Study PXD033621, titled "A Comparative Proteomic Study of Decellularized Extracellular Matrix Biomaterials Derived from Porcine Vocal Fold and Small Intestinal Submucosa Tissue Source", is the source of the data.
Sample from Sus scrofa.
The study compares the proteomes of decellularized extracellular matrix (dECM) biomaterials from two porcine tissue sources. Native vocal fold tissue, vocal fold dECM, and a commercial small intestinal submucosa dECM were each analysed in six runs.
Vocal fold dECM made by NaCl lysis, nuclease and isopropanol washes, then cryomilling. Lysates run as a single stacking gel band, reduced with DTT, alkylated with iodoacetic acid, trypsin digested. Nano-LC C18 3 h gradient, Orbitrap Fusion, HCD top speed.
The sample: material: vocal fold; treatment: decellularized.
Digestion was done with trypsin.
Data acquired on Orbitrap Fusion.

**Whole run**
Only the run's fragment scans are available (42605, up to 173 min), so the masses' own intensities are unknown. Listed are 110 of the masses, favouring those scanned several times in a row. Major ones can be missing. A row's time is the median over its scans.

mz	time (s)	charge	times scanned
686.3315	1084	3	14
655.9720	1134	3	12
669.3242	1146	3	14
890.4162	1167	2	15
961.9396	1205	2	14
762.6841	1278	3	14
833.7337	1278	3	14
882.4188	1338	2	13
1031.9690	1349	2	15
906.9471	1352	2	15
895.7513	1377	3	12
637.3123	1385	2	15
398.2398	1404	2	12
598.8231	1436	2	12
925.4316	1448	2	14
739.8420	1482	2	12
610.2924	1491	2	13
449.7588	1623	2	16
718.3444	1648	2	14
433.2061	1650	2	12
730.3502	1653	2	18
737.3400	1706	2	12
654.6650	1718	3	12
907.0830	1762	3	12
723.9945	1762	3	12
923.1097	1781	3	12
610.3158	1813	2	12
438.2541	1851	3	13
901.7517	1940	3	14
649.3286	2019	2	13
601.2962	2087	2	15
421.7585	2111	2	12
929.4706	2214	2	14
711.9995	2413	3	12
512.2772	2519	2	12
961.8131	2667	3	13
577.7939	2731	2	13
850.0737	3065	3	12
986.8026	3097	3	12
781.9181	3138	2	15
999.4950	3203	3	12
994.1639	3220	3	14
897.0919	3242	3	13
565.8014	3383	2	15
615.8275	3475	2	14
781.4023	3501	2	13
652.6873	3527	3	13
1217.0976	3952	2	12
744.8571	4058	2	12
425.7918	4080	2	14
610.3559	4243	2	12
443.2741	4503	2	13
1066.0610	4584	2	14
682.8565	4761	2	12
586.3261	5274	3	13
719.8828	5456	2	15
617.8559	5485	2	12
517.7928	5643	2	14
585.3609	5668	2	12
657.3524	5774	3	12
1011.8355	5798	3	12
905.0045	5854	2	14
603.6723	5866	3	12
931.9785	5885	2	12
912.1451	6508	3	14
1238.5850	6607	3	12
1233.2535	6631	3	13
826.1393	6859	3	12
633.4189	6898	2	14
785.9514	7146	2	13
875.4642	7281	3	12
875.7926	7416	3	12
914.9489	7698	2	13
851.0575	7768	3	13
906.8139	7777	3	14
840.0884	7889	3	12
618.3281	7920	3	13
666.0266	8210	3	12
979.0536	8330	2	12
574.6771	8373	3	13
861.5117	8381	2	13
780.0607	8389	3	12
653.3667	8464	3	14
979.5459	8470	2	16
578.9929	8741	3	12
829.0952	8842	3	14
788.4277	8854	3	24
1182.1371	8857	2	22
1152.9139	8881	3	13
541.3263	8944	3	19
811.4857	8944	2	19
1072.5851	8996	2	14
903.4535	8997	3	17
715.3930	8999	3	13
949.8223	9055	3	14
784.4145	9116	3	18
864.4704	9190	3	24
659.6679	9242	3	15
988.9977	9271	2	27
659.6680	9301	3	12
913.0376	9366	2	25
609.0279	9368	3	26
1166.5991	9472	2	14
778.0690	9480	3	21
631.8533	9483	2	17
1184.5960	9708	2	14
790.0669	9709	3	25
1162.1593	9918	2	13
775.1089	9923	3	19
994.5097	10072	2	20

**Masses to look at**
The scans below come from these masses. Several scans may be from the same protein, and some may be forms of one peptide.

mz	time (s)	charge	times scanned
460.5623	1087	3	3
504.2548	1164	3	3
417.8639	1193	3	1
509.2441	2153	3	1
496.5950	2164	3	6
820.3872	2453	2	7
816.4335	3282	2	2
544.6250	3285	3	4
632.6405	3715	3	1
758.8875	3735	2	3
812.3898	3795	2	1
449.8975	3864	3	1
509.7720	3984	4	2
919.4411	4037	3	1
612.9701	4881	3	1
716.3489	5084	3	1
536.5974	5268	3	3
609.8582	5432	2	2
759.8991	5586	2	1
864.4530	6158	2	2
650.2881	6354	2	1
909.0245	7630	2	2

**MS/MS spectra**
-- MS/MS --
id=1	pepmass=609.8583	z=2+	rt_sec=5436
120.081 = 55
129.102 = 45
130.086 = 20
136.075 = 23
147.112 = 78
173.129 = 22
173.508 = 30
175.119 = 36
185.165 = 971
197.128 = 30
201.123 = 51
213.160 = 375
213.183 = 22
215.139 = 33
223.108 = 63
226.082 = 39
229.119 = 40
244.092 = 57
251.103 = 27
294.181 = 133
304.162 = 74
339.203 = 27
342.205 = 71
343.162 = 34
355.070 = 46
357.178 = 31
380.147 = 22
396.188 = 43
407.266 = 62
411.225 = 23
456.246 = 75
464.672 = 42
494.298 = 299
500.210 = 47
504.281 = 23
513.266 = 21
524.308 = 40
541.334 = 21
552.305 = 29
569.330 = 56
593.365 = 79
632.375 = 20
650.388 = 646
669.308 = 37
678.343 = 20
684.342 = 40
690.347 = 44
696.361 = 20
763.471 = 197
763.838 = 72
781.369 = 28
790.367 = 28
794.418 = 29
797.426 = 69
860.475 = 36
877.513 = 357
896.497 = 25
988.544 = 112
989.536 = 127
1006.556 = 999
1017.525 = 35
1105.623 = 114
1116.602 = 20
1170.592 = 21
Sequence: LVENLGVSLFK
P(correct): 99%
Other possibilities: none
Source protein: a variant or close relative of Parotid secretory protein (A0A4X1T1Z0)
Identified fragments: immonium F at 120.08; y(1)-H2O at 129.10; y(1)-NH3 at 130.09; y(1) at 147.11; SL-CO internal at 173.13; a(2) at 185.17; SL internal at 201.12; b(2) at 213.16; EN-H2O internal at 226.08; VE internal at 229.12; EN internal at 244.09; y(2) at 294.18; b(3) at 342.21; VEN internal at 343.16; ENL internal at 357.18; y(3) at 407.27; b(4) at 456.25; y(4) at 494.30; a(5) at 541.33; b(5)-NH3 at 552.31; b(5) at 569.33; y(5) at 593.37; y(6)-H2O at 632.38; y(6) at 650.39; y(7) at 763.47; y(8) at 877.51; y(9)-H2O at 988.54; y(9)-NH3 at 989.54; y(9) at 1006.56; y(10) at 1105.62

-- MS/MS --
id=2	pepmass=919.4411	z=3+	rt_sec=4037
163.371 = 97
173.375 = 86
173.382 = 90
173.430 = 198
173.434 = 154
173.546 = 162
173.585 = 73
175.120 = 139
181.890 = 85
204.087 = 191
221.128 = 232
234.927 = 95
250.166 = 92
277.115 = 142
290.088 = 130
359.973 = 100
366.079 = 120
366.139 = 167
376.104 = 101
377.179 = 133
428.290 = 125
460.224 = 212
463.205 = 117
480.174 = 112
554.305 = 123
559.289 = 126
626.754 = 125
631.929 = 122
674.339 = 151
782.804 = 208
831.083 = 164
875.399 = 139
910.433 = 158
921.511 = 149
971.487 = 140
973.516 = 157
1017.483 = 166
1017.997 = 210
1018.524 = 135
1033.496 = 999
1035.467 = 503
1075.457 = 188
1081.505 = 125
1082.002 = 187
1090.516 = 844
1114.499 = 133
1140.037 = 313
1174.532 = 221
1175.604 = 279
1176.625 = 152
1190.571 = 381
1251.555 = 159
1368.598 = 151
Sequence: TFQTVNPTTGEVIGHVAEGDQADVDR
P(correct): 90%
Other possibilities: none
Source protein: Aldehyde dehydrogenase 1A1 (ALDH1B1, A0A8D1ZUR1)
Identified fragments: y(1) at 175.12; a(2) at 221.13; b(3) at 377.18; b(4)-H2O at 460.22; b(5)-H2O at 559.29; y(8) at 875.40; y(20)^2 at 1033.50; y(10) at 1075.46; y(21)-H2O^2 at 1081.51; y(21)-NH3^2 at 1082.00; y(21)^2 at 1090.52; y(22)^2 at 1140.04; y(11) at 1174.53; y(23)^2 at 1190.57; y(13) at 1368.60

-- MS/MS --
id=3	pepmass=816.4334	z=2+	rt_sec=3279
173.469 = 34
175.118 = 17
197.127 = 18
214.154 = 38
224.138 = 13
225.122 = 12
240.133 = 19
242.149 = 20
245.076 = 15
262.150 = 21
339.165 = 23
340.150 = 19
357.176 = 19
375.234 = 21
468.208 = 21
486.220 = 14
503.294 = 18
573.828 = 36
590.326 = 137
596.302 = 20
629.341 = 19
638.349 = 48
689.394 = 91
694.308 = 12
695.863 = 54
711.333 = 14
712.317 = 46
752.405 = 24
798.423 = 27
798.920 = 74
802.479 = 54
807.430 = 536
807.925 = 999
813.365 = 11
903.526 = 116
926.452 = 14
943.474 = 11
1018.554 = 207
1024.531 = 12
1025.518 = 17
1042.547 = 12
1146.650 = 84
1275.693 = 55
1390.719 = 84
Sequence: QLDEKDTLVSQLSR
P(correct): 99%
Other possibilities: none
Source protein: Myosin-1 (MYH1, Q9TV61)
Identified fragments: y(1) at 175.12; a(2) at 214.15; b(2)-H2O at 224.14; b(2)-NH3 at 225.12; b(2) at 242.15; DE internal at 245.08; y(2) at 262.15; b(3)-H2O at 339.17; b(3)-NH3 at 340.15; b(3) at 357.18; y(3) at 375.23; b(4)-H2O at 468.21; b(4) at 486.22; y(4) at 503.29; y(10)^2 at 573.83; y(5) at 590.33; b(5)-H2O at 596.30; y(11)-H2O^2 at 629.34; y(11)^2 at 638.35; y(6) at 689.39; y(12)^2 at 695.86; b(6)-H2O at 711.33; b(6)-NH3 at 712.32; y(13)^2 at 752.41; y(7) at 802.48; p-H2O^2 at 807.43; p-NH3^2 at 807.93; b(7)-NH3 at 813.37; y(8) at 903.53; b(8)-NH3 at 926.45; b(8) at 943.47; y(9) at 1018.55; b(9)-H2O at 1024.53; b(9)-NH3 at 1025.52; b(9) at 1042.55; y(10) at 1146.65; y(11) at 1275.69; y(12) at 1390.72

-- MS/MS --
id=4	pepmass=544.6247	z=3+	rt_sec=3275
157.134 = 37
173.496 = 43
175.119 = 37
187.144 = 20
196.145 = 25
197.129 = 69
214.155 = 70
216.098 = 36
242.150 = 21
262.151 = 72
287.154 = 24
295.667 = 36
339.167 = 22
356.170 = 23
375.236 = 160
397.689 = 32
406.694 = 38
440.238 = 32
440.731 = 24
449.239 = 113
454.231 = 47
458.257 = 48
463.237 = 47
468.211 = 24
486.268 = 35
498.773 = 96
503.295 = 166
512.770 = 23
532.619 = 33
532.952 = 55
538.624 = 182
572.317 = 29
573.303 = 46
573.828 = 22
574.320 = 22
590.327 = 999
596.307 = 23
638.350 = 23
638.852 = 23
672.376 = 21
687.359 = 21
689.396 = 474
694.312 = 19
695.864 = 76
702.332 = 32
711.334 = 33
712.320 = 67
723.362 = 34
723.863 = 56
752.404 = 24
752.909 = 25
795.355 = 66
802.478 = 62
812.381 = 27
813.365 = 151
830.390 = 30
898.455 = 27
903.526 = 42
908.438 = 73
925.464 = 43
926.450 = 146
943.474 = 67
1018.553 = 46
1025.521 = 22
The same neutral mass as scan 3, in a different charge state and at about the same time. Shared peaks include that scan's y(6), y(7), y(8), y(9), y(10)^2, y(11)^2, y(12)^2 and y(13)^2.
Sequence: QLDEKDTLVSQLSR
P(correct): 99%
Other possibilities: none
Source protein: Myosin-1 (MYH1, Q9TV61)
Identified fragments: y(1) at 175.12; a(2) at 214.16; SQ internal at 216.10; b(2) at 242.15; y(2) at 262.15; y(5)-NH3^2 at 287.15; y(5)^2 at 295.67; b(3)-H2O at 339.17; b(6)-H2O^2 at 356.17; y(3) at 375.24; b(7)-H2O^2 at 406.69; b(8)-H2O^2 at 463.24; b(4)-H2O at 468.21; y(4)-NH3 at 486.27; y(4) at 503.30; b(9)-H2O^2 at 512.77; p-H2O^3 at 538.62; y(5)-H2O at 572.32; y(5)-NH3 at 573.30; y(10)^2 at 573.83; y(5) at 590.33; b(5)-H2O at 596.31; y(11)^2 at 638.35; y(11)^2+i at 638.85; y(6) at 689.40; y(12)^2 at 695.86; b(6)-H2O at 711.33; b(6)-NH3 at 712.32; y(13)^2 at 752.40; y(13)^2+i at 752.91; y(7) at 802.48; b(7)-H2O at 812.38; b(7)-NH3 at 813.37; b(7) at 830.39; y(8) at 903.53; b(8)-H2O at 925.46; b(8)-NH3 at 926.45; b(8) at 943.47; y(9) at 1018.55; b(9)-NH3 at 1025.52

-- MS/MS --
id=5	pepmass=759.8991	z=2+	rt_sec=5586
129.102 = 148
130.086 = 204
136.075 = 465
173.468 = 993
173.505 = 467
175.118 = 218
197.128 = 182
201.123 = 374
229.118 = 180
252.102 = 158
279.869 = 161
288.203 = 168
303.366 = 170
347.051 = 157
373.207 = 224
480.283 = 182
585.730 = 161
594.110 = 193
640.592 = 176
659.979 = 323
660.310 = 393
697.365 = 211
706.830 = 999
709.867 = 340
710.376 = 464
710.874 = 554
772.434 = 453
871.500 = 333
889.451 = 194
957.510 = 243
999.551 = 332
Sequence: DLYQQVVAQADLR
P(correct): 99%
Other possibilities: none
Source protein: Spectrin beta chain (SPTB, A0A4X1UEV8)
Identified fragments: immonium Y at 136.08; y(1) at 175.12; a(2) at 201.12; b(2) at 229.12; y(2) at 288.20; y(7) at 772.43; y(8) at 871.50; y(9) at 999.55

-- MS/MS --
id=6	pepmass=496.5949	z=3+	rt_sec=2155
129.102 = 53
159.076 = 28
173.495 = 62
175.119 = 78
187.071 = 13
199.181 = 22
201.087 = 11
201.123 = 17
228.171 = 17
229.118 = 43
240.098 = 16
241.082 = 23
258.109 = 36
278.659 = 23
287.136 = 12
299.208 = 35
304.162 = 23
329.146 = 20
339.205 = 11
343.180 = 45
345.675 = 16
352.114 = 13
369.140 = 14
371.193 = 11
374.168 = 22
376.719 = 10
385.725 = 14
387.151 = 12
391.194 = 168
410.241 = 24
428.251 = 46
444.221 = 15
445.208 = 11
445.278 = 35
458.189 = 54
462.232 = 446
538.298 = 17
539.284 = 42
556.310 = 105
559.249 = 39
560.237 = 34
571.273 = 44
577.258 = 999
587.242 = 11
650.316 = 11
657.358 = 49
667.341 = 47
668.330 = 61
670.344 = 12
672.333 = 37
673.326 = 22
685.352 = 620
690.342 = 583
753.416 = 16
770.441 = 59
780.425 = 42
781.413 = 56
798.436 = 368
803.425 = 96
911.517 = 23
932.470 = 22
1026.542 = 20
Sequence: KVAEQELLDASER
P(correct): 99%
Other possibilities: none
Source protein: Myosin-1 (MYH1, Q9TV61) (or a close relative)
Identified fragments: AS internal at 159.08; y(1) at 175.12; DA internal at 187.07; AE internal at 201.09; LD-CO internal at 201.12; b(2) at 228.17; LD internal at 229.12; EQ-H2O internal at 240.10; EQ internal at 258.11; b(5)^2 at 278.66; y(2)-NH3 at 287.14; b(3) at 299.21; y(2) at 304.16; AEQ internal at 329.15; b(6)^2 at 343.18; y(6)^2 at 345.68; EQE-H2O internal at 369.14; QEL internal at 371.19; y(3)-NH3 at 374.17; EQE internal at 387.15; y(3) at 391.19; b(4)-H2O at 410.24; b(4) at 428.25; y(4)-H2O at 444.22; y(4)-NH3 at 445.21; AEQE internal at 458.19; y(4) at 462.23; b(5)-H2O at 538.30; b(5)-NH3 at 539.28; b(5) at 556.31; y(5)-H2O at 559.25; y(5)-NH3 at 560.24; y(5) at 577.26; a(6) at 657.36; b(6)-H2O at 667.34; b(6)-NH3 at 668.33; y(6)-H2O at 672.33; b(6) at 685.35; y(6) at 690.34; a(7) at 770.44; b(7)-H2O at 780.43; b(7)-NH3 at 781.41; b(7) at 798.44; y(7) at 803.43; b(8) at 911.52; y(8) at 932.47; b(9) at 1026.54

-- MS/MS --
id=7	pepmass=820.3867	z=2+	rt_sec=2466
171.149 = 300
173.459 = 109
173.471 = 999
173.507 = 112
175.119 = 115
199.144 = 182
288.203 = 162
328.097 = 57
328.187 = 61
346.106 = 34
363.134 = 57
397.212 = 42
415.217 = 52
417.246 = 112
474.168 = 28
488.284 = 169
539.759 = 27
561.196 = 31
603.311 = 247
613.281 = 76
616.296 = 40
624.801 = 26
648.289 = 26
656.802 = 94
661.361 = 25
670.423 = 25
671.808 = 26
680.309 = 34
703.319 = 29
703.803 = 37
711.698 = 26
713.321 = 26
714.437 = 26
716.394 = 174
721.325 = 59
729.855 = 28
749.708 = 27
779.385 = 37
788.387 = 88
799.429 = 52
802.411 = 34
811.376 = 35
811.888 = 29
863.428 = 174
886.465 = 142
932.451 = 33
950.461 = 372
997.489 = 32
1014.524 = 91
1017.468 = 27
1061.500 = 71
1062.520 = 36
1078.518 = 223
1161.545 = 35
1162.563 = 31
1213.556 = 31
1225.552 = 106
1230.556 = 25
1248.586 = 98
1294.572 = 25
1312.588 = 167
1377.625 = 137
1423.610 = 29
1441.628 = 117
Sequence: VVESM[Oxidation]QSM[Oxidation]LDAEIR
P(correct): 99%
Other possibilities: none
Source protein: Myosin-1 (MYH1, Q9TV61) (or a close relative)
Identified fragments: a(2) at 171.15; y(1) at 175.12; b(2) at 199.14; y(2) at 288.20; b(3) at 328.19; SM[Oxidation]Q internal at 363.13; b(4)-H2O at 397.21; b(4) at 415.22; y(3) at 417.25; y(4) at 488.28; y(9)^2 at 539.76; y(5) at 603.31; y(10)^2 at 613.28; y(11)-CH4SO^2 at 624.80; y(11)-NH3^2 at 648.29; y(11)^2 at 656.80; y(6) at 716.39; y(12)^2 at 721.33; p-CH4SO^2 at 788.39; y(7)-CH4SO at 799.43; p-H2O^2 at 811.38; y(7) at 863.43; y(8)-CH4SO at 886.47; y(8)-H2O at 932.45; y(8) at 950.46; y(9)-CH4SO at 1014.52; y(9)-NH3 at 1061.50; y(9) at 1078.52; y(10) at 1225.55; y(11)-CH4SO at 1248.59; y(11)-H2O at 1294.57; y(11) at 1312.59; y(12)-CH4SO at 1377.63; y(12)-H2O at 1423.61; y(12) at 1441.63

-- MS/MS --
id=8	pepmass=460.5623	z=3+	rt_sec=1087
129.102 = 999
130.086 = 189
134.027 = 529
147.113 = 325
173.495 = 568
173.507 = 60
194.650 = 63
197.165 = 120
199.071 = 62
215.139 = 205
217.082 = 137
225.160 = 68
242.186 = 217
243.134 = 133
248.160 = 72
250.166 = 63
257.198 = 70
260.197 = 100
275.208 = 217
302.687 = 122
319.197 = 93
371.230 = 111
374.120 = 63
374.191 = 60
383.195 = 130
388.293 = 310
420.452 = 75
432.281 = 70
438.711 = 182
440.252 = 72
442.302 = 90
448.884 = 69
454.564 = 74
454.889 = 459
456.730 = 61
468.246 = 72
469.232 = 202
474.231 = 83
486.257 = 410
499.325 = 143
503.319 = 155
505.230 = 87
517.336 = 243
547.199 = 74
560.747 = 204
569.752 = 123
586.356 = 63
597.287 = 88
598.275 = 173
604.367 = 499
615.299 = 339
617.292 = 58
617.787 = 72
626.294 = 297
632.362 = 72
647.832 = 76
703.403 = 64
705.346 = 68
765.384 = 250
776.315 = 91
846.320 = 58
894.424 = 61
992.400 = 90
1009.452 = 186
Sequence: KLEDEC[Carboxymethyl]SELKK
P(correct): 99%
Other possibilities: none
Source protein: Myosin-1 (MYH1, Q9TV61) (or a close relative)
Identified fragments: y(1)-H2O at 129.10; y(1)-NH3 at 130.09; y(1) at 147.11; y(3)^2 at 194.65; SE-H2O internal at 199.07; LE-CO internal at 215.14; SE internal at 217.08; b(2)-NH3 at 225.16; b(2) at 242.19; LE internal at 243.13; y(4)-H2O^2 at 250.17; y(2)-H2O at 257.20; y(2) at 275.21; y(5)^2 at 302.69; b(3) at 371.23; EDE internal at 374.12; y(6)-H2O^2 at 374.19; y(6)^2 at 383.20; y(3) at 388.29; y(7)-H2O^2 at 438.71; p-H2O^3 at 454.56; p-NH3^3 at 454.89; b(4)-H2O at 468.25; b(4)-NH3 at 469.23; b(4) at 486.26; y(4)-H2O at 499.33; y(8)^2 at 505.23; y(4) at 517.34; y(9)-H2O^2 at 560.75; y(9)^2 at 569.75; y(5)-H2O at 586.36; b(5)-H2O at 597.29; b(5)-NH3 at 598.28; y(5) at 604.37; b(5) at 615.30; b(10)^2 at 617.29; y(10)^2 at 626.29; y(6) at 765.38; b(6) at 776.32; b(7)-NH3 at 846.32; y(7) at 894.42; y(8) at 1009.45

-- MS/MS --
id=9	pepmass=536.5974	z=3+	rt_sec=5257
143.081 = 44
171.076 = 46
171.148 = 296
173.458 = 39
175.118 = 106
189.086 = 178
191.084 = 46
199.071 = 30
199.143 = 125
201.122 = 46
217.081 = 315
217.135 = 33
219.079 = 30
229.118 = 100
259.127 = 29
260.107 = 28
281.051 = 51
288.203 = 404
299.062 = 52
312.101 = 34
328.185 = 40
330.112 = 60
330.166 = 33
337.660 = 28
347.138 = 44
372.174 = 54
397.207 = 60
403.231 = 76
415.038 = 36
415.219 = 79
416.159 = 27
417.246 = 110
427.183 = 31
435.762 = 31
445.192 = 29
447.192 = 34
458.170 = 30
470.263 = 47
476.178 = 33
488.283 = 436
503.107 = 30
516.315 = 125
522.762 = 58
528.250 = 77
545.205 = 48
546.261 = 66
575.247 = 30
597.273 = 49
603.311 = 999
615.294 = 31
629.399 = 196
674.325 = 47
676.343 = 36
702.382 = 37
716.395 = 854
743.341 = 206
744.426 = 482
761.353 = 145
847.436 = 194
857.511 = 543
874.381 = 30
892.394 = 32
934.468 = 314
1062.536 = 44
Against scan 7, this peptide measures about 31.99 Da lighter. Shared peaks include scan 7's b(3), b(4), y(1), y(2), y(3), y(4), y(5) and y(6).
Sequence: VVESMQSMLDAEIR
P(correct): 99%
Other possibilities: none
Source protein: Myosin-1 (MYH1, Q9TV61) (or a close relative)
Identified fragments: a(2) at 171.15; y(1) at 175.12; SM-CO internal at 191.08; b(2) at 199.14; VE-CO internal at 201.12; SM internal at 219.08; VE internal at 229.12; MQ internal at 260.11; y(2) at 288.20; b(3) at 328.19; SMQ internal at 347.14; b(4)-H2O at 397.21; b(4) at 415.22; y(3) at 417.25; VESM internal at 447.19; y(4) at 488.28; y(9)-H2O^2 at 522.76; b(5)-H2O at 528.25; b(5) at 546.26; y(5) at 603.31; b(6) at 674.33; y(6) at 716.40; b(7)-H2O at 743.34; b(7) at 761.35; y(7) at 847.44; b(8)-H2O at 874.38; b(8) at 892.39; y(8) at 934.47; y(9) at 1062.54
Probable second peptide in the scan: SEIDLLDIR, charge 2, m/z 537.30; its peaks: b(2) at 217.08; b(3) at 330.17; y(3) at 403.23; b(4) at 445.19; y(4) at 516.32; y(5) at 629.40; y(6) at 744.43; y(7) at 857.51

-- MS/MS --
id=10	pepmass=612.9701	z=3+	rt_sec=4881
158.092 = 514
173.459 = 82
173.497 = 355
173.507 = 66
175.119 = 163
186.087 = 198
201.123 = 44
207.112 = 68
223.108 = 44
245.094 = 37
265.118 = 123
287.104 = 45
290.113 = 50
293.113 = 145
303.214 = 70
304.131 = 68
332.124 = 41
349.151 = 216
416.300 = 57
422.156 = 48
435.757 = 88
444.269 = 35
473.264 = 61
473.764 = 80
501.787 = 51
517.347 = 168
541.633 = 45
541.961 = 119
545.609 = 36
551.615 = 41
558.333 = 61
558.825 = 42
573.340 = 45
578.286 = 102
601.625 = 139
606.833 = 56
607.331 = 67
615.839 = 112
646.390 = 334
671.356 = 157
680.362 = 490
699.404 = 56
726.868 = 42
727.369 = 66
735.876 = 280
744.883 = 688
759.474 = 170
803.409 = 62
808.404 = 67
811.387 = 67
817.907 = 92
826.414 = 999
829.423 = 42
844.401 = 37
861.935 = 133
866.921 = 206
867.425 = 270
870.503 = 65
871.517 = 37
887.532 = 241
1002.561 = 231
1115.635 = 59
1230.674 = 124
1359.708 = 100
Sequence: NAYEES[Formyl]LDQLETLKR
P(correct): 90%
Other possibilities: none
Source protein: Myosin-1 (MYH1, Q9TV61) (or a close relative)
Identified fragments: a(2) at 158.09; y(1) at 175.12; b(2) at 186.09; YE-CO internal at 265.12; YE internal at 293.11; y(2) at 303.21; b(3)-NH3 at 332.12; b(3) at 349.15; y(3) at 416.30; YEE internal at 422.16; y(7)-NH3^2 at 435.76; y(7)^2 at 444.27; y(8)^2 at 501.79; y(4) at 517.35; y(9)^2 at 558.33; y(10)-H2O^2 at 606.83; y(10)-NH3^2 at 607.33; y(10)^2 at 615.84; y(5) at 646.39; y(11)-H2O^2 at 671.36; y(11)^2 at 680.36; y(12)-H2O^2 at 735.88; y(12)^2 at 744.88; y(6) at 759.47; y(13)-NH3^2 at 817.91; y(13)^2 at 826.41; y(14)^2 at 861.94; y(7)-NH3 at 870.50; y(7) at 887.53; y(8) at 1002.56; y(9) at 1115.64; y(10) at 1230.67; y(11) at 1359.71

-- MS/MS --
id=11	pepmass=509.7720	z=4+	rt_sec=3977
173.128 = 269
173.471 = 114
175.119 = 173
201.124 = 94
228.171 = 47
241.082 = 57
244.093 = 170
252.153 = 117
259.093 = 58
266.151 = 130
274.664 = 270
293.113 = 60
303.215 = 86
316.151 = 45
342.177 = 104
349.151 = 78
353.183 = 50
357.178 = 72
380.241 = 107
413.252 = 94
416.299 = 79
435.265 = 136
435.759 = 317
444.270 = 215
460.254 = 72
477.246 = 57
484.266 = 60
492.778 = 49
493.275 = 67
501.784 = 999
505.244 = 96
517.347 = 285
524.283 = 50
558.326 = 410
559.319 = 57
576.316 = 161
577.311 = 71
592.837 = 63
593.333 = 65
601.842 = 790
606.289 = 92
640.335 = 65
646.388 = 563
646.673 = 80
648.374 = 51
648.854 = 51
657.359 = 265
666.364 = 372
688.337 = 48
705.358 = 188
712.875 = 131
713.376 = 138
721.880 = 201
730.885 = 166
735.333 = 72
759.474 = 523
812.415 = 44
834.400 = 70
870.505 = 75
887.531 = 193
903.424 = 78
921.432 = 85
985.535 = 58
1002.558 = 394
Relative to scan 10, this peptide measures about 199.17 Da heavier. The peaks in common include scan 10's y(4), y(5), y(6), y(7), y(7)^2, y(8), y(8)^2 and y(9)^2.
Sequence: VKNAYEESLDQLETLKR
P(correct): 99%
Other possibilities: none
Source protein: Myosin-1 (MYH1, Q9TV61) (or a close relative)
Identified fragments: SL-CO internal at 173.13; y(1) at 175.12; SL internal at 201.12; b(2) at 228.17; EE-H2O internal at 241.08; DQ internal at 244.09; EE internal at 259.09; YE internal at 293.11; y(2) at 303.22; SLD internal at 316.15; NAY internal at 349.15; b(6)^2 at 353.18; LDQ internal at 357.18; y(6)^2 at 380.24; b(4) at 413.25; y(3) at 416.30; y(7)-H2O^2 at 435.27; y(7)-NH3^2 at 435.76; y(7)^2 at 444.27; KNAY internal at 477.25; y(8)-H2O^2 at 492.78; y(8)-NH3^2 at 493.28; y(8)^2 at 501.78; y(4) at 517.35; y(9)^2 at 558.33; b(5) at 576.32; y(10)-H2O^2 at 592.84; y(10)-NH3^2 at 593.33; y(10)^2 at 601.84; y(5) at 646.39; y(11)-H2O^2 at 657.36; y(11)^2 at 666.36; b(6)-NH3 at 688.34; b(6) at 705.36; y(12)-H2O^2 at 721.88; y(12)^2 at 730.89; y(6) at 759.47; y(13)^2 at 812.42; b(7) at 834.40; y(7)-NH3 at 870.51; y(7) at 887.53; b(8)-H2O at 903.42; b(8) at 921.43; y(8)-NH3 at 985.54; y(8) at 1002.56

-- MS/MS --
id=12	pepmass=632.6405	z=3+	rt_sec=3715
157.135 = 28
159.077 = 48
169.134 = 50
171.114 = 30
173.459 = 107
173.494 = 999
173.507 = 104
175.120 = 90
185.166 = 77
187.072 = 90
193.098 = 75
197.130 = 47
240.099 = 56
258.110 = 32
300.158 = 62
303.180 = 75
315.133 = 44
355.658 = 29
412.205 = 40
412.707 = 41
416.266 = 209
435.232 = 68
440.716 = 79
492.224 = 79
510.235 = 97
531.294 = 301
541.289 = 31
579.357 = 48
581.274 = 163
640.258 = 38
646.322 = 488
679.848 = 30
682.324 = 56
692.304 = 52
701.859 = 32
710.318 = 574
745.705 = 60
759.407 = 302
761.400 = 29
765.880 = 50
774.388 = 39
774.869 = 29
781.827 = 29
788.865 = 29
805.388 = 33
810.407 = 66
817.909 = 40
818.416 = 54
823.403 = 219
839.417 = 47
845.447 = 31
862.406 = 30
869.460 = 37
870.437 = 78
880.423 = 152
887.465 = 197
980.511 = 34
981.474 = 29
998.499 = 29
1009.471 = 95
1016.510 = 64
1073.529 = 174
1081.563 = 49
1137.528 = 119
Sequence: HADSVAELGEQIDN[Deamidated]LQR
P(correct): 99%
Other possibilities: none
Source protein: Myosin-1 (MYH1, Q9TV61) (or a close relative)
Identified fragments: AD-CO internal at 159.08; VA internal at 171.11; y(1) at 175.12; AD internal at 187.07; EQ-H2O internal at 240.10; EQ internal at 258.11; VAE internal at 300.16; y(2) at 303.18; GEQ internal at 315.13; b(8)^2 at 412.21; b(8)^2+i at 412.71; y(3) at 416.27; y(7)-H2O^2 at 435.23; b(9)^2 at 440.72; b(5)-H2O at 492.22; b(5) at 510.24; y(4) at 531.29; b(6) at 581.27; y(5) at 646.32; a(7) at 682.32; b(7)-H2O at 692.30; b(7) at 710.32; y(6) at 759.41; b(15)-NH3^2 at 788.87; b(8)-H2O at 805.39; b(8) at 823.40; b(9)-H2O at 862.41; y(7)-H2O at 869.46; y(7)-NH3 at 870.44; b(9) at 880.42; y(7) at 887.47; a(10) at 981.47; y(8)-H2O at 998.50; b(10) at 1009.47; y(8) at 1016.51; y(9) at 1073.53; b(11) at 1137.53

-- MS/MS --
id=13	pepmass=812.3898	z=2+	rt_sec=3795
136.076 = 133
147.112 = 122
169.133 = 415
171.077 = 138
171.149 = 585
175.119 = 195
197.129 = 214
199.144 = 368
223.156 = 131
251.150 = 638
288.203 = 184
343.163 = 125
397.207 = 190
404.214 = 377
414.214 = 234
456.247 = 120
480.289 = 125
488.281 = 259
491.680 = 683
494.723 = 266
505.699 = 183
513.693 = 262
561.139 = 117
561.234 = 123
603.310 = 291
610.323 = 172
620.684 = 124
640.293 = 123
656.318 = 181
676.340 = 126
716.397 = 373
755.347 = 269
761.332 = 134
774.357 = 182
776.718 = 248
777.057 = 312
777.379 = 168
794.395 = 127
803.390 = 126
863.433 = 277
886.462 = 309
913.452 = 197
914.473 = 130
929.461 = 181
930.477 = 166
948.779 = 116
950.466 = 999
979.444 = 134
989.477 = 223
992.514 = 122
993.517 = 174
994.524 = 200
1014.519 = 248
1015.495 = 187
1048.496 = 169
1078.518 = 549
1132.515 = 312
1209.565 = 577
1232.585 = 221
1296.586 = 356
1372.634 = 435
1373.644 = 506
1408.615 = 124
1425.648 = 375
Compared with scan 7, this peptide measures about 15.99 Da lighter. Recurring here: that scan's y(1), y(2), y(4), y(5), y(6), y(7), y(8) and y(9). Shifted by that mass: that scan's y(10) to 1209.57, y(11) to 1296.59, y(12) to 1425.65.
Sequence: VVESMQSM[Oxidation]LDAEIR
P(correct): 99%
Other possibilities: none
Source protein: Myosin-1 (MYH1, Q9TV61) (or a close relative)
Identified fragments: a(2) at 171.15; y(1) at 175.12; b(2) at 199.14; y(2) at 288.20; b(4)-H2O at 397.21; y(4) at 488.28; y(5) at 603.31; y(11)-NH3^2 at 640.29; b(6)-H2O at 656.32; y(6) at 716.40; p-H2O^2 at 803.39; y(7) at 863.43; y(8)-CH4SO at 886.46; y(8) at 950.47; y(9)-CH4SO at 1014.52; y(9) at 1078.52; y(10) at 1209.57; y(11) at 1296.59; y(12)-NH3 at 1408.62; y(12) at 1425.65

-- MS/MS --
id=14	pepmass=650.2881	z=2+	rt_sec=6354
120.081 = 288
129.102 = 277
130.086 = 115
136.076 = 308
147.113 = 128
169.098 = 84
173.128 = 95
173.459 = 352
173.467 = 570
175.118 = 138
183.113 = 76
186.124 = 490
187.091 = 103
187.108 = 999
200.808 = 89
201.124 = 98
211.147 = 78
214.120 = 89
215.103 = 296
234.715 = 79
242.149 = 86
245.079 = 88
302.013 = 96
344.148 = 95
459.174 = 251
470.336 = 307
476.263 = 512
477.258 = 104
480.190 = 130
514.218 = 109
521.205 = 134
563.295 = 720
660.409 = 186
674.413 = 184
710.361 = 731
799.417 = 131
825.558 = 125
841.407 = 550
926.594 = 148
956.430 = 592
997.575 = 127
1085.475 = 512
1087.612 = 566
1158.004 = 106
Sequence: DVEDMFSPFGR
P(correct): 99%
Other possibilities: none
Source protein: ELAV-like protein (ELAVL1, A0A8D1MVT4)
Identified fragments: immonium F at 120.08; y(1) at 175.12; a(2) at 187.11; b(2) at 215.10; ED internal at 245.08; b(3) at 344.15; b(4) at 459.17; y(4) at 476.26; y(5) at 563.30; y(6) at 710.36; y(7) at 841.41; y(8) at 956.43; y(9) at 1085.48

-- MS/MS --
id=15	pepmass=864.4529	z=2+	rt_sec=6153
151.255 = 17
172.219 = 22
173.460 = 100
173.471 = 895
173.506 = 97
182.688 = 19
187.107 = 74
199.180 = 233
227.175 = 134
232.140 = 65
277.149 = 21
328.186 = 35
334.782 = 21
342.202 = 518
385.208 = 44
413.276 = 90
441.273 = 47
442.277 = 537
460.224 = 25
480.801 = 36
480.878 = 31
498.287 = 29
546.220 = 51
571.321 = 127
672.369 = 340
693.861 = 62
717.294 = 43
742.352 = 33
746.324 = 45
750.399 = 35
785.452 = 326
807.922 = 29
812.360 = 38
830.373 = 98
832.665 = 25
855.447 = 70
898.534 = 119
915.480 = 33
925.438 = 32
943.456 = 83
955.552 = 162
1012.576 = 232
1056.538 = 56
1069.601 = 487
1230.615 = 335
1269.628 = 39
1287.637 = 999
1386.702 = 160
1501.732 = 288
Sequence: ILDVGC[Carboxymethyl]GGGLLTEPLGR
P(correct): 99%
Other possibilities: none
Source protein: Ubiquinone biosynthesis O-methyltransferase, mitochondrial (COQ3, A0A8D1H6H0)
Identified fragments: a(2) at 199.18; b(2) at 227.18; y(2) at 232.14; LDV internal at 328.19; b(3) at 342.20; LDVG internal at 385.21; a(4) at 413.28; b(4) at 441.27; y(4) at 442.28; b(5) at 498.29; y(5) at 571.32; y(6) at 672.37; y(14)^2 at 693.86; y(7) at 785.45; b(9)-H2O at 812.36; b(9) at 830.37; p-H2O^2 at 855.45; y(8) at 898.53; b(10)-H2O at 925.44; b(10) at 943.46; y(9) at 955.55; y(10) at 1012.58; b(11) at 1056.54; y(11) at 1069.60; y(12) at 1230.62; y(13)-H2O at 1269.63; y(13) at 1287.64; y(14) at 1386.70; y(15) at 1501.73

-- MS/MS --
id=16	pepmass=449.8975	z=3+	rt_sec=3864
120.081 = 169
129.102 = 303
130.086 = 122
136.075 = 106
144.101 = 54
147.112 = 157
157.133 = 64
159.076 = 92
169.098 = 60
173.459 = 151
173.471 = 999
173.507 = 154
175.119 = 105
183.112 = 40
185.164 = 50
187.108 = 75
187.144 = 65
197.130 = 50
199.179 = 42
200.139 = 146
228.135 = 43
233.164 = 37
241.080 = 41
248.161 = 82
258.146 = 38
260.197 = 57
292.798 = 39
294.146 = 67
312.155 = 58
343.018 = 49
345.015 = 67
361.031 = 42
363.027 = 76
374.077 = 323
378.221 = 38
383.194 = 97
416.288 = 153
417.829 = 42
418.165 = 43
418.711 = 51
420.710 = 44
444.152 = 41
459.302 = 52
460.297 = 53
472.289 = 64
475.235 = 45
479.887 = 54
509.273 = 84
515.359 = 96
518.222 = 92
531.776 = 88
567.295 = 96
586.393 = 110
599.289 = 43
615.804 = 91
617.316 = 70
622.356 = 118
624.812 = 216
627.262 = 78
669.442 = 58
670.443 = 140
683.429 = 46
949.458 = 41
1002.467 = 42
Sequence: unidentified

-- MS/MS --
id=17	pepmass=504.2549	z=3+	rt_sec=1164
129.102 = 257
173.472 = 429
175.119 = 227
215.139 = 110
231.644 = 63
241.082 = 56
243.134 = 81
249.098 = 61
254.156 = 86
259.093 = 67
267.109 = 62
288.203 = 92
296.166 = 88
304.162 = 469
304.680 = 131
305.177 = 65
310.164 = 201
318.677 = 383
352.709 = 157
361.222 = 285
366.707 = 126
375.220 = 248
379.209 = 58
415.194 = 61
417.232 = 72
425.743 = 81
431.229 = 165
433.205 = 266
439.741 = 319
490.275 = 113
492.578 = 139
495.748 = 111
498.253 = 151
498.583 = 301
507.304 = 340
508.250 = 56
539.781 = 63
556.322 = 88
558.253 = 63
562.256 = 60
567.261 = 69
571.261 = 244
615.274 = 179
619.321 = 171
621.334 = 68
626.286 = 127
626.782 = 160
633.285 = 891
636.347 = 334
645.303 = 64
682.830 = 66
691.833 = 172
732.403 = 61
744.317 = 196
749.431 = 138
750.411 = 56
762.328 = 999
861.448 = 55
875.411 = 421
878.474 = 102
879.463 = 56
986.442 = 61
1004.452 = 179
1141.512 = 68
Sequence: KLQHELEEAEER
P(correct): 99%
Other possibilities: none
Source protein: Myosin-1 (MYH1, Q9TV61) (or a close relative)
Identified fragments: y(1) at 175.12; EL-CO internal at 215.14; EE-H2O internal at 241.08; EL internal at 243.13; HE-H2O internal at 249.10; b(4)^2 at 254.16; EE internal at 259.09; HE internal at 267.11; y(2) at 304.16; b(5)-NH3^2 at 310.16; b(5)^2 at 318.68; b(6)-NH3^2 at 366.71; b(6)^2 at 375.22; LQH internal at 379.21; y(3)-H2O at 415.19; b(7)-NH3^2 at 431.23; y(3) at 433.21; b(7)^2 at 439.74; b(4)-NH3 at 490.28; b(8)-NH3^2 at 495.75; p-H2O^3 at 498.25; p-NH3^3 at 498.58; b(4) at 507.30; LQHE internal at 508.25; b(9)^2 at 539.78; y(9)-H2O^2 at 562.26; y(9)^2 at 571.26; y(5)-H2O at 615.27; b(5)-NH3 at 619.32; y(10)-H2O^2 at 626.29; y(10)-NH3^2 at 626.78; y(5) at 633.29; b(5) at 636.35; y(11)-H2O^2 at 682.83; y(11)^2 at 691.83; b(6)-NH3 at 732.40; y(6)-H2O at 744.32; b(6) at 749.43; y(6) at 762.33; b(7)-NH3 at 861.45; y(7) at 875.41; b(7) at 878.47; y(8)-H2O at 986.44; y(8) at 1004.45; y(9) at 1141.51

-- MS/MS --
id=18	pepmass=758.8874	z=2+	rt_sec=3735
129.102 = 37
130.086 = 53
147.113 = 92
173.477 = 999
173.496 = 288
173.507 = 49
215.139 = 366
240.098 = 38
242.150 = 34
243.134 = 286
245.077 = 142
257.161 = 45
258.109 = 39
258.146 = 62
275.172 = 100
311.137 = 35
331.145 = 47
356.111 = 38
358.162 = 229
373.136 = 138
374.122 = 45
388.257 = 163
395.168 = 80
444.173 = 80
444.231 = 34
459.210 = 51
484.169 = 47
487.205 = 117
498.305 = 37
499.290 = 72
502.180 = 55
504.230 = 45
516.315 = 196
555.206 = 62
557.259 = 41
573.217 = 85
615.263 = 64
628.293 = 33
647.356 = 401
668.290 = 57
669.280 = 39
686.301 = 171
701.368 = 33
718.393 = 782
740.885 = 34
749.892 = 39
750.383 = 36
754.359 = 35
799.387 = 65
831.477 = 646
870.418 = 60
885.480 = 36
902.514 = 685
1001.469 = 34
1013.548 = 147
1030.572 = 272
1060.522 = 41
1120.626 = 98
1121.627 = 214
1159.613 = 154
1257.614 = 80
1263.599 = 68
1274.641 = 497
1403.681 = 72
Sequence: IEDEQALAMQLQK
P(correct): 99%
Other possibilities: none
Source protein: Myosin-1 (MYH1, Q9TV61) (or a close relative)
Identified fragments: y(1)-H2O at 129.10; y(1)-NH3 at 130.09; y(1) at 147.11; a(2) at 215.14; EQ-H2O internal at 240.10; QL internal at 242.15; b(2) at 243.13; ED internal at 245.08; y(2)-H2O at 257.16; EQ internal at 258.11; y(2)-NH3 at 258.15; y(2) at 275.17; AMQ internal at 331.15; EDE-H2O internal at 356.11; b(3) at 358.16; DEQ internal at 373.14; EDE internal at 374.12; y(3) at 388.26; DEQA internal at 444.17; LAMQ internal at 444.23; a(4) at 459.21; b(4) at 487.21; y(4)-H2O at 498.31; y(4)-NH3 at 499.29; EDEQ internal at 502.18; y(4) at 516.32; b(5) at 615.26; y(5) at 647.36; b(6)-H2O at 668.29; b(6)-NH3 at 669.28; b(6) at 686.30; y(6)-NH3 at 701.37; y(6) at 718.39; p-NH3^2 at 750.38; b(7) at 799.39; y(7) at 831.48; b(8) at 870.42; y(8)-NH3 at 885.48; y(8) at 902.51; b(9) at 1001.47; y(9)-NH3 at 1013.55; y(9) at 1030.57; y(10) at 1159.61; y(11)-NH3 at 1257.61; y(11) at 1274.64; y(12) at 1403.68

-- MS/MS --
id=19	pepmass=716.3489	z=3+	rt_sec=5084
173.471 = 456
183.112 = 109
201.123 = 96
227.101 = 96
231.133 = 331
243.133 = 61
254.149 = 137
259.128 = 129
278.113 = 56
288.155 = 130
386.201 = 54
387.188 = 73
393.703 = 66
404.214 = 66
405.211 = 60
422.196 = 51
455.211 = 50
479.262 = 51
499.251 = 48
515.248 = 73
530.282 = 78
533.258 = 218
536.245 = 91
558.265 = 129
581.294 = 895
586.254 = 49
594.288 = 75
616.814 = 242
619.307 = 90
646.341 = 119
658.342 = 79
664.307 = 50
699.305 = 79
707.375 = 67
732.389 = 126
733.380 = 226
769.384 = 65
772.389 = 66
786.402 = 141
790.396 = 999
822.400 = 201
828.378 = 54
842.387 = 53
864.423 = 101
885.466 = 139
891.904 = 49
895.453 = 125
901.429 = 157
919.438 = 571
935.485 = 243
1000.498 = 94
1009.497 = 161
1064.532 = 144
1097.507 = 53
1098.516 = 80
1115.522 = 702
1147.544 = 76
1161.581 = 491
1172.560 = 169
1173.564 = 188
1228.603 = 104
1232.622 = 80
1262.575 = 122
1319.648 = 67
Sequence: TK[Carboxymethyl]LEQQVDDLEGSLEQEK
P(correct): 75%
Other possibilities: other [25%]
Source protein: Myosin-1 (MYH1, Q9TV61) (or a close relative), if the peptide is right
Identified fragments: b(3)^2 at 201.12; LE internal at 243.13; y(2)-NH3 at 259.13; b(2) at 288.16; y(3)-H2O at 386.20; y(3)-NH3 at 387.19; b(6)^2 at 393.70; y(3) at 404.21; LEQQ internal at 499.25; y(4)-H2O at 515.25; b(4) at 530.28; y(4) at 533.26; b(9)^2 at 558.27; y(5) at 646.34; b(5) at 658.34; y(6) at 733.38; y(7)-H2O at 772.39; b(6) at 786.40; y(7) at 790.40; b(7) at 885.47; y(8)-H2O at 901.43; y(8) at 919.44; b(8) at 1000.50; b(9)-H2O at 1097.51; b(9) at 1115.52; y(10) at 1147.54; b(10) at 1228.60; y(11) at 1262.58

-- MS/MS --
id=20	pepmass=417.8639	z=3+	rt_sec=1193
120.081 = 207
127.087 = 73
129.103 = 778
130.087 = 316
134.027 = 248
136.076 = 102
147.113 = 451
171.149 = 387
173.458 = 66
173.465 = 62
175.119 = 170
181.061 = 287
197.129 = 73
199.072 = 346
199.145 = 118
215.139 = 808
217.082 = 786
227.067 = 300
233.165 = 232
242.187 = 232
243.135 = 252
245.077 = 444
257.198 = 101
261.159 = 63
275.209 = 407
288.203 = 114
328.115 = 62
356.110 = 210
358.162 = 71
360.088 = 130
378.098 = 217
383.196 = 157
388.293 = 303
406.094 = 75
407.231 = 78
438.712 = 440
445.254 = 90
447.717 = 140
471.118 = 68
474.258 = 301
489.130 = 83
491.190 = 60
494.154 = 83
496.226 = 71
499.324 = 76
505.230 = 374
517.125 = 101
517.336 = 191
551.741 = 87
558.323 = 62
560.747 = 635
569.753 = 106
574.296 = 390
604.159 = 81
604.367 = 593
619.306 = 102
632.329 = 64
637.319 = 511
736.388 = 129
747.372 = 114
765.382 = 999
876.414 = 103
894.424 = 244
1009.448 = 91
Relative to scan 8, this peptide measures about 128.10 Da lighter. The peaks in common include that scan's y(4), y(5), y(6), y(6)^2, y(7), y(8), y(8)^2 and y(9)^2. Shifted by that mass: that scan's b(3) to 243.14 (b(2) here), b(4) to 358.16 (b(3) here).
Sequence: LEDEC[Carboxymethyl]SELKK
P(correct): 99%
Other possibilities: none
Source protein: Myosin-1 (MYH1, Q9TV61) (or a close relative)
Identified fragments: y(1)-H2O at 129.10; y(1)-NH3 at 130.09; y(1) at 147.11; SE-H2O internal at 199.07; a(2) at 215.14; SE internal at 217.08; ED-H2O internal at 227.07; LK internal at 242.19; b(2) at 243.14; ED internal at 245.08; y(2)-H2O at 257.20; y(2) at 275.21; b(3) at 358.16; EC[Carboxymethyl]S-H2O internal at 360.09; EC[Carboxymethyl]S internal at 378.10; y(6)^2 at 383.20; y(3) at 388.29; DEC[Carboxymethyl] internal at 406.09; y(7)-H2O^2 at 438.71; y(7)^2 at 447.72; y(8)-H2O^2 at 496.23; y(4)-H2O at 499.32; y(8)^2 at 505.23; y(4) at 517.34; y(9)-H2O^2 at 560.75; y(9)^2 at 569.75; y(5) at 604.37; y(6)-H2O at 747.37; y(6) at 765.38; y(7)-H2O at 876.41; y(7) at 894.42; y(8) at 1009.45

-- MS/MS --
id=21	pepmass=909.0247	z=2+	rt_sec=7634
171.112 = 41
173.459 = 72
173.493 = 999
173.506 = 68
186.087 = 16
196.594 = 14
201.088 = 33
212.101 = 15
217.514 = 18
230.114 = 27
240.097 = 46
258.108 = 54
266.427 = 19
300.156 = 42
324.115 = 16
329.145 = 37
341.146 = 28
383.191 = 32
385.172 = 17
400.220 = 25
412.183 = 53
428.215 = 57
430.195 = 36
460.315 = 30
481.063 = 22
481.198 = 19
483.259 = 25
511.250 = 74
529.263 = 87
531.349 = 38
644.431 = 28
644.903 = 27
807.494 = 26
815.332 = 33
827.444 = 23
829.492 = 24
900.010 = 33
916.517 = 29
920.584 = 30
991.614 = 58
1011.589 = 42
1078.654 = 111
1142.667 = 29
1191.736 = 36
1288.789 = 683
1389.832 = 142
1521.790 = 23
Sequence: VAEQTPLSALYLASLIK
P(correct): 99%
Other possibilities: none
Source protein: Aldehyde dehydrogenase 1A1 (ALDH1B1, A0A8D1ZUR1)
Identified fragments: b(2) at 171.11; AE internal at 201.09; QT-H2O internal at 212.10; QT internal at 230.11; EQ-H2O internal at 240.10; EQ internal at 258.11; b(3) at 300.16; AEQ internal at 329.15; a(4) at 400.22; b(4) at 428.22; AEQT internal at 430.20; y(4) at 460.32; b(5)-H2O at 511.25; b(5) at 529.26; y(5) at 531.35; y(6) at 644.43; y(12)^2 at 644.90; y(7) at 807.49; p-H2O^2 at 900.01; y(8) at 920.58; y(9) at 991.61; y(10) at 1078.65; y(11) at 1191.74; y(12) at 1288.79; y(13) at 1389.83

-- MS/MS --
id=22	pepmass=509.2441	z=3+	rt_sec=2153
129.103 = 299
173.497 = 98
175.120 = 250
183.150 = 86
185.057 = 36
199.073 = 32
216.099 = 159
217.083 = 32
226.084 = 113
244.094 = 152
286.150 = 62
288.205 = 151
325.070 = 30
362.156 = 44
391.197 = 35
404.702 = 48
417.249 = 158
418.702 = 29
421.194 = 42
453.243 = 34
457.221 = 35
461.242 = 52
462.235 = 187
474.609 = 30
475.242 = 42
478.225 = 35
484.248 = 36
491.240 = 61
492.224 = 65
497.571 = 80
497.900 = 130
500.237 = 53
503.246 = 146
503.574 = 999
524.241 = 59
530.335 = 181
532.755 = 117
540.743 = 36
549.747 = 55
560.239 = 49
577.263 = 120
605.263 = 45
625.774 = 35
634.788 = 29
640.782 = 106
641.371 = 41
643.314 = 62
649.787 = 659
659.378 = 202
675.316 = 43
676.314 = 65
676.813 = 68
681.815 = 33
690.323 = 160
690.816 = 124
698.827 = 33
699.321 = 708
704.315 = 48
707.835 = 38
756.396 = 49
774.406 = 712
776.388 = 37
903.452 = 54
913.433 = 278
Against scan 6, the neutral mass is about 37.95 Da heavier. Recurring here: scan 6's y(1), y(3), y(4) and y(5). Moved by the same mass, divided by the ion's charge: that scan's b(6)^2 to 362.16.
Sequence: KVAEQELLDASER, carrying a calcium ion in place of two protons (+37.947 Da) at an undetermined site
P(correct): 90%
Other possibilities: none
Source protein: Myosin-1 (MYH1, Q9TV61) (or a close relative)
Identified fragments: y(1) at 175.12; SE-H2O internal at 199.07; SE internal at 217.08; y(2)-H2O at 286.15; b(6)^2 at 362.16; y(3) at 391.20; b(7)^2 at 418.70; y(4) at 462.24; b(8)^2 at 475.24; p-H2O^3 at 503.25; p-NH3^3 at 503.57; b(9)-NH3^2 at 524.24; b(9)^2 at 532.76; y(9)-H2O^2 at 540.74; y(9)^2 at 549.75; y(5)-NH3 at 560.24; y(5) at 577.26; y(10)-H2O^2 at 605.26; y(11)-H2O^2 at 640.78; y(11)^2 at 649.79; b(12)^2 at 676.31; b(12)^2+i at 676.81; y(12)^2 at 699.32

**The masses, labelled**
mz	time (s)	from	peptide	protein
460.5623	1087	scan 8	KLEDEC[Carboxymethyl]SELKK	MYH1 (or a close relative)
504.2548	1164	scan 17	KLQHELEEAEER	MYH1 (or a close relative)
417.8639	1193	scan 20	LEDEC[Carboxymethyl]SELKK	MYH1 (or a close relative)
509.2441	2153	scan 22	KVAEQELLDASER with a calcium ion in place of two protons (+37.947 Da); the site is not settled	MYH1 (or a close relative)
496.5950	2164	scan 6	KVAEQELLDASER	MYH1 (or a close relative)
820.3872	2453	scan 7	VVESM[Oxidation]QSM[Oxidation]LDAEIR	MYH1 (or a close relative)
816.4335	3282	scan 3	QLDEKDTLVSQLSR	MYH1
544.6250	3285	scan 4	QLDEKDTLVSQLSR	MYH1
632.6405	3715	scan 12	HADSVAELGEQIDN[Deamidated]LQR	MYH1 (or a close relative)
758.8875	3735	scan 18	IEDEQALAMQLQK	MYH1 (or a close relative)
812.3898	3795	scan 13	VVESMQSM[Oxidation]LDAEIR	MYH1 (or a close relative)
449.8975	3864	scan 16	unlabelled	-
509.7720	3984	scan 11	VKNAYEESLDQLETLKR	MYH1 (or a close relative)
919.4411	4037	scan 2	TFQTVNPTTGEVIGHVAEGDQADVDR	ALDH1B1
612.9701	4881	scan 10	NAYEES[Formyl]LDQLETLKR	MYH1 (or a close relative)
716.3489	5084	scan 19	TK[Carboxymethyl]LEQQVDDLEGSLEQEK (uncertain)	MYH1 (or a close relative), if the peptide is right
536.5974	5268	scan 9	VVESMQSMLDAEIR	MYH1 (or a close relative)
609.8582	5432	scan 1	LVENLGVSLFK	a variant or close relative of Parotid secretory protein (A0A4X1T1Z0)
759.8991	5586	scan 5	DLYQQVVAQADLR	SPTB
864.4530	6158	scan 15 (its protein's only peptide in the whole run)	ILDVGC[Carboxymethyl]GGGLLTEPLGR	COQ3 (rests on one peptide)
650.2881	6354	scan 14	DVEDMFSPFGR	ELAVL1
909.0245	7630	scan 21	VAEQTPLSALYLASLIK	ALDH1B1

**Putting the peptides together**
- Scans 2 and 21: 2 peptides of Aldehyde dehydrogenase 1A1 (ALDH1B1, A0A8D1ZUR1). These scans cover residues 53-78 and 210-226 of its 517 residues.
- Scans 3, 4, 6, 7, 8, 9, 10, 11, 12, 13, 17, 18, 20 and 22: 10 peptides of Myosin-1 (MYH1, Q9TV61). These scans cover residues 946-956, 1098-1110, 1200-1216, 1294-1307, 1488-1504, 1597-1610, 1704-1716 and 1902-1913 of its 1939 residues. 9 of the peptides could also come from a close relative. Scan 19 may belong here too.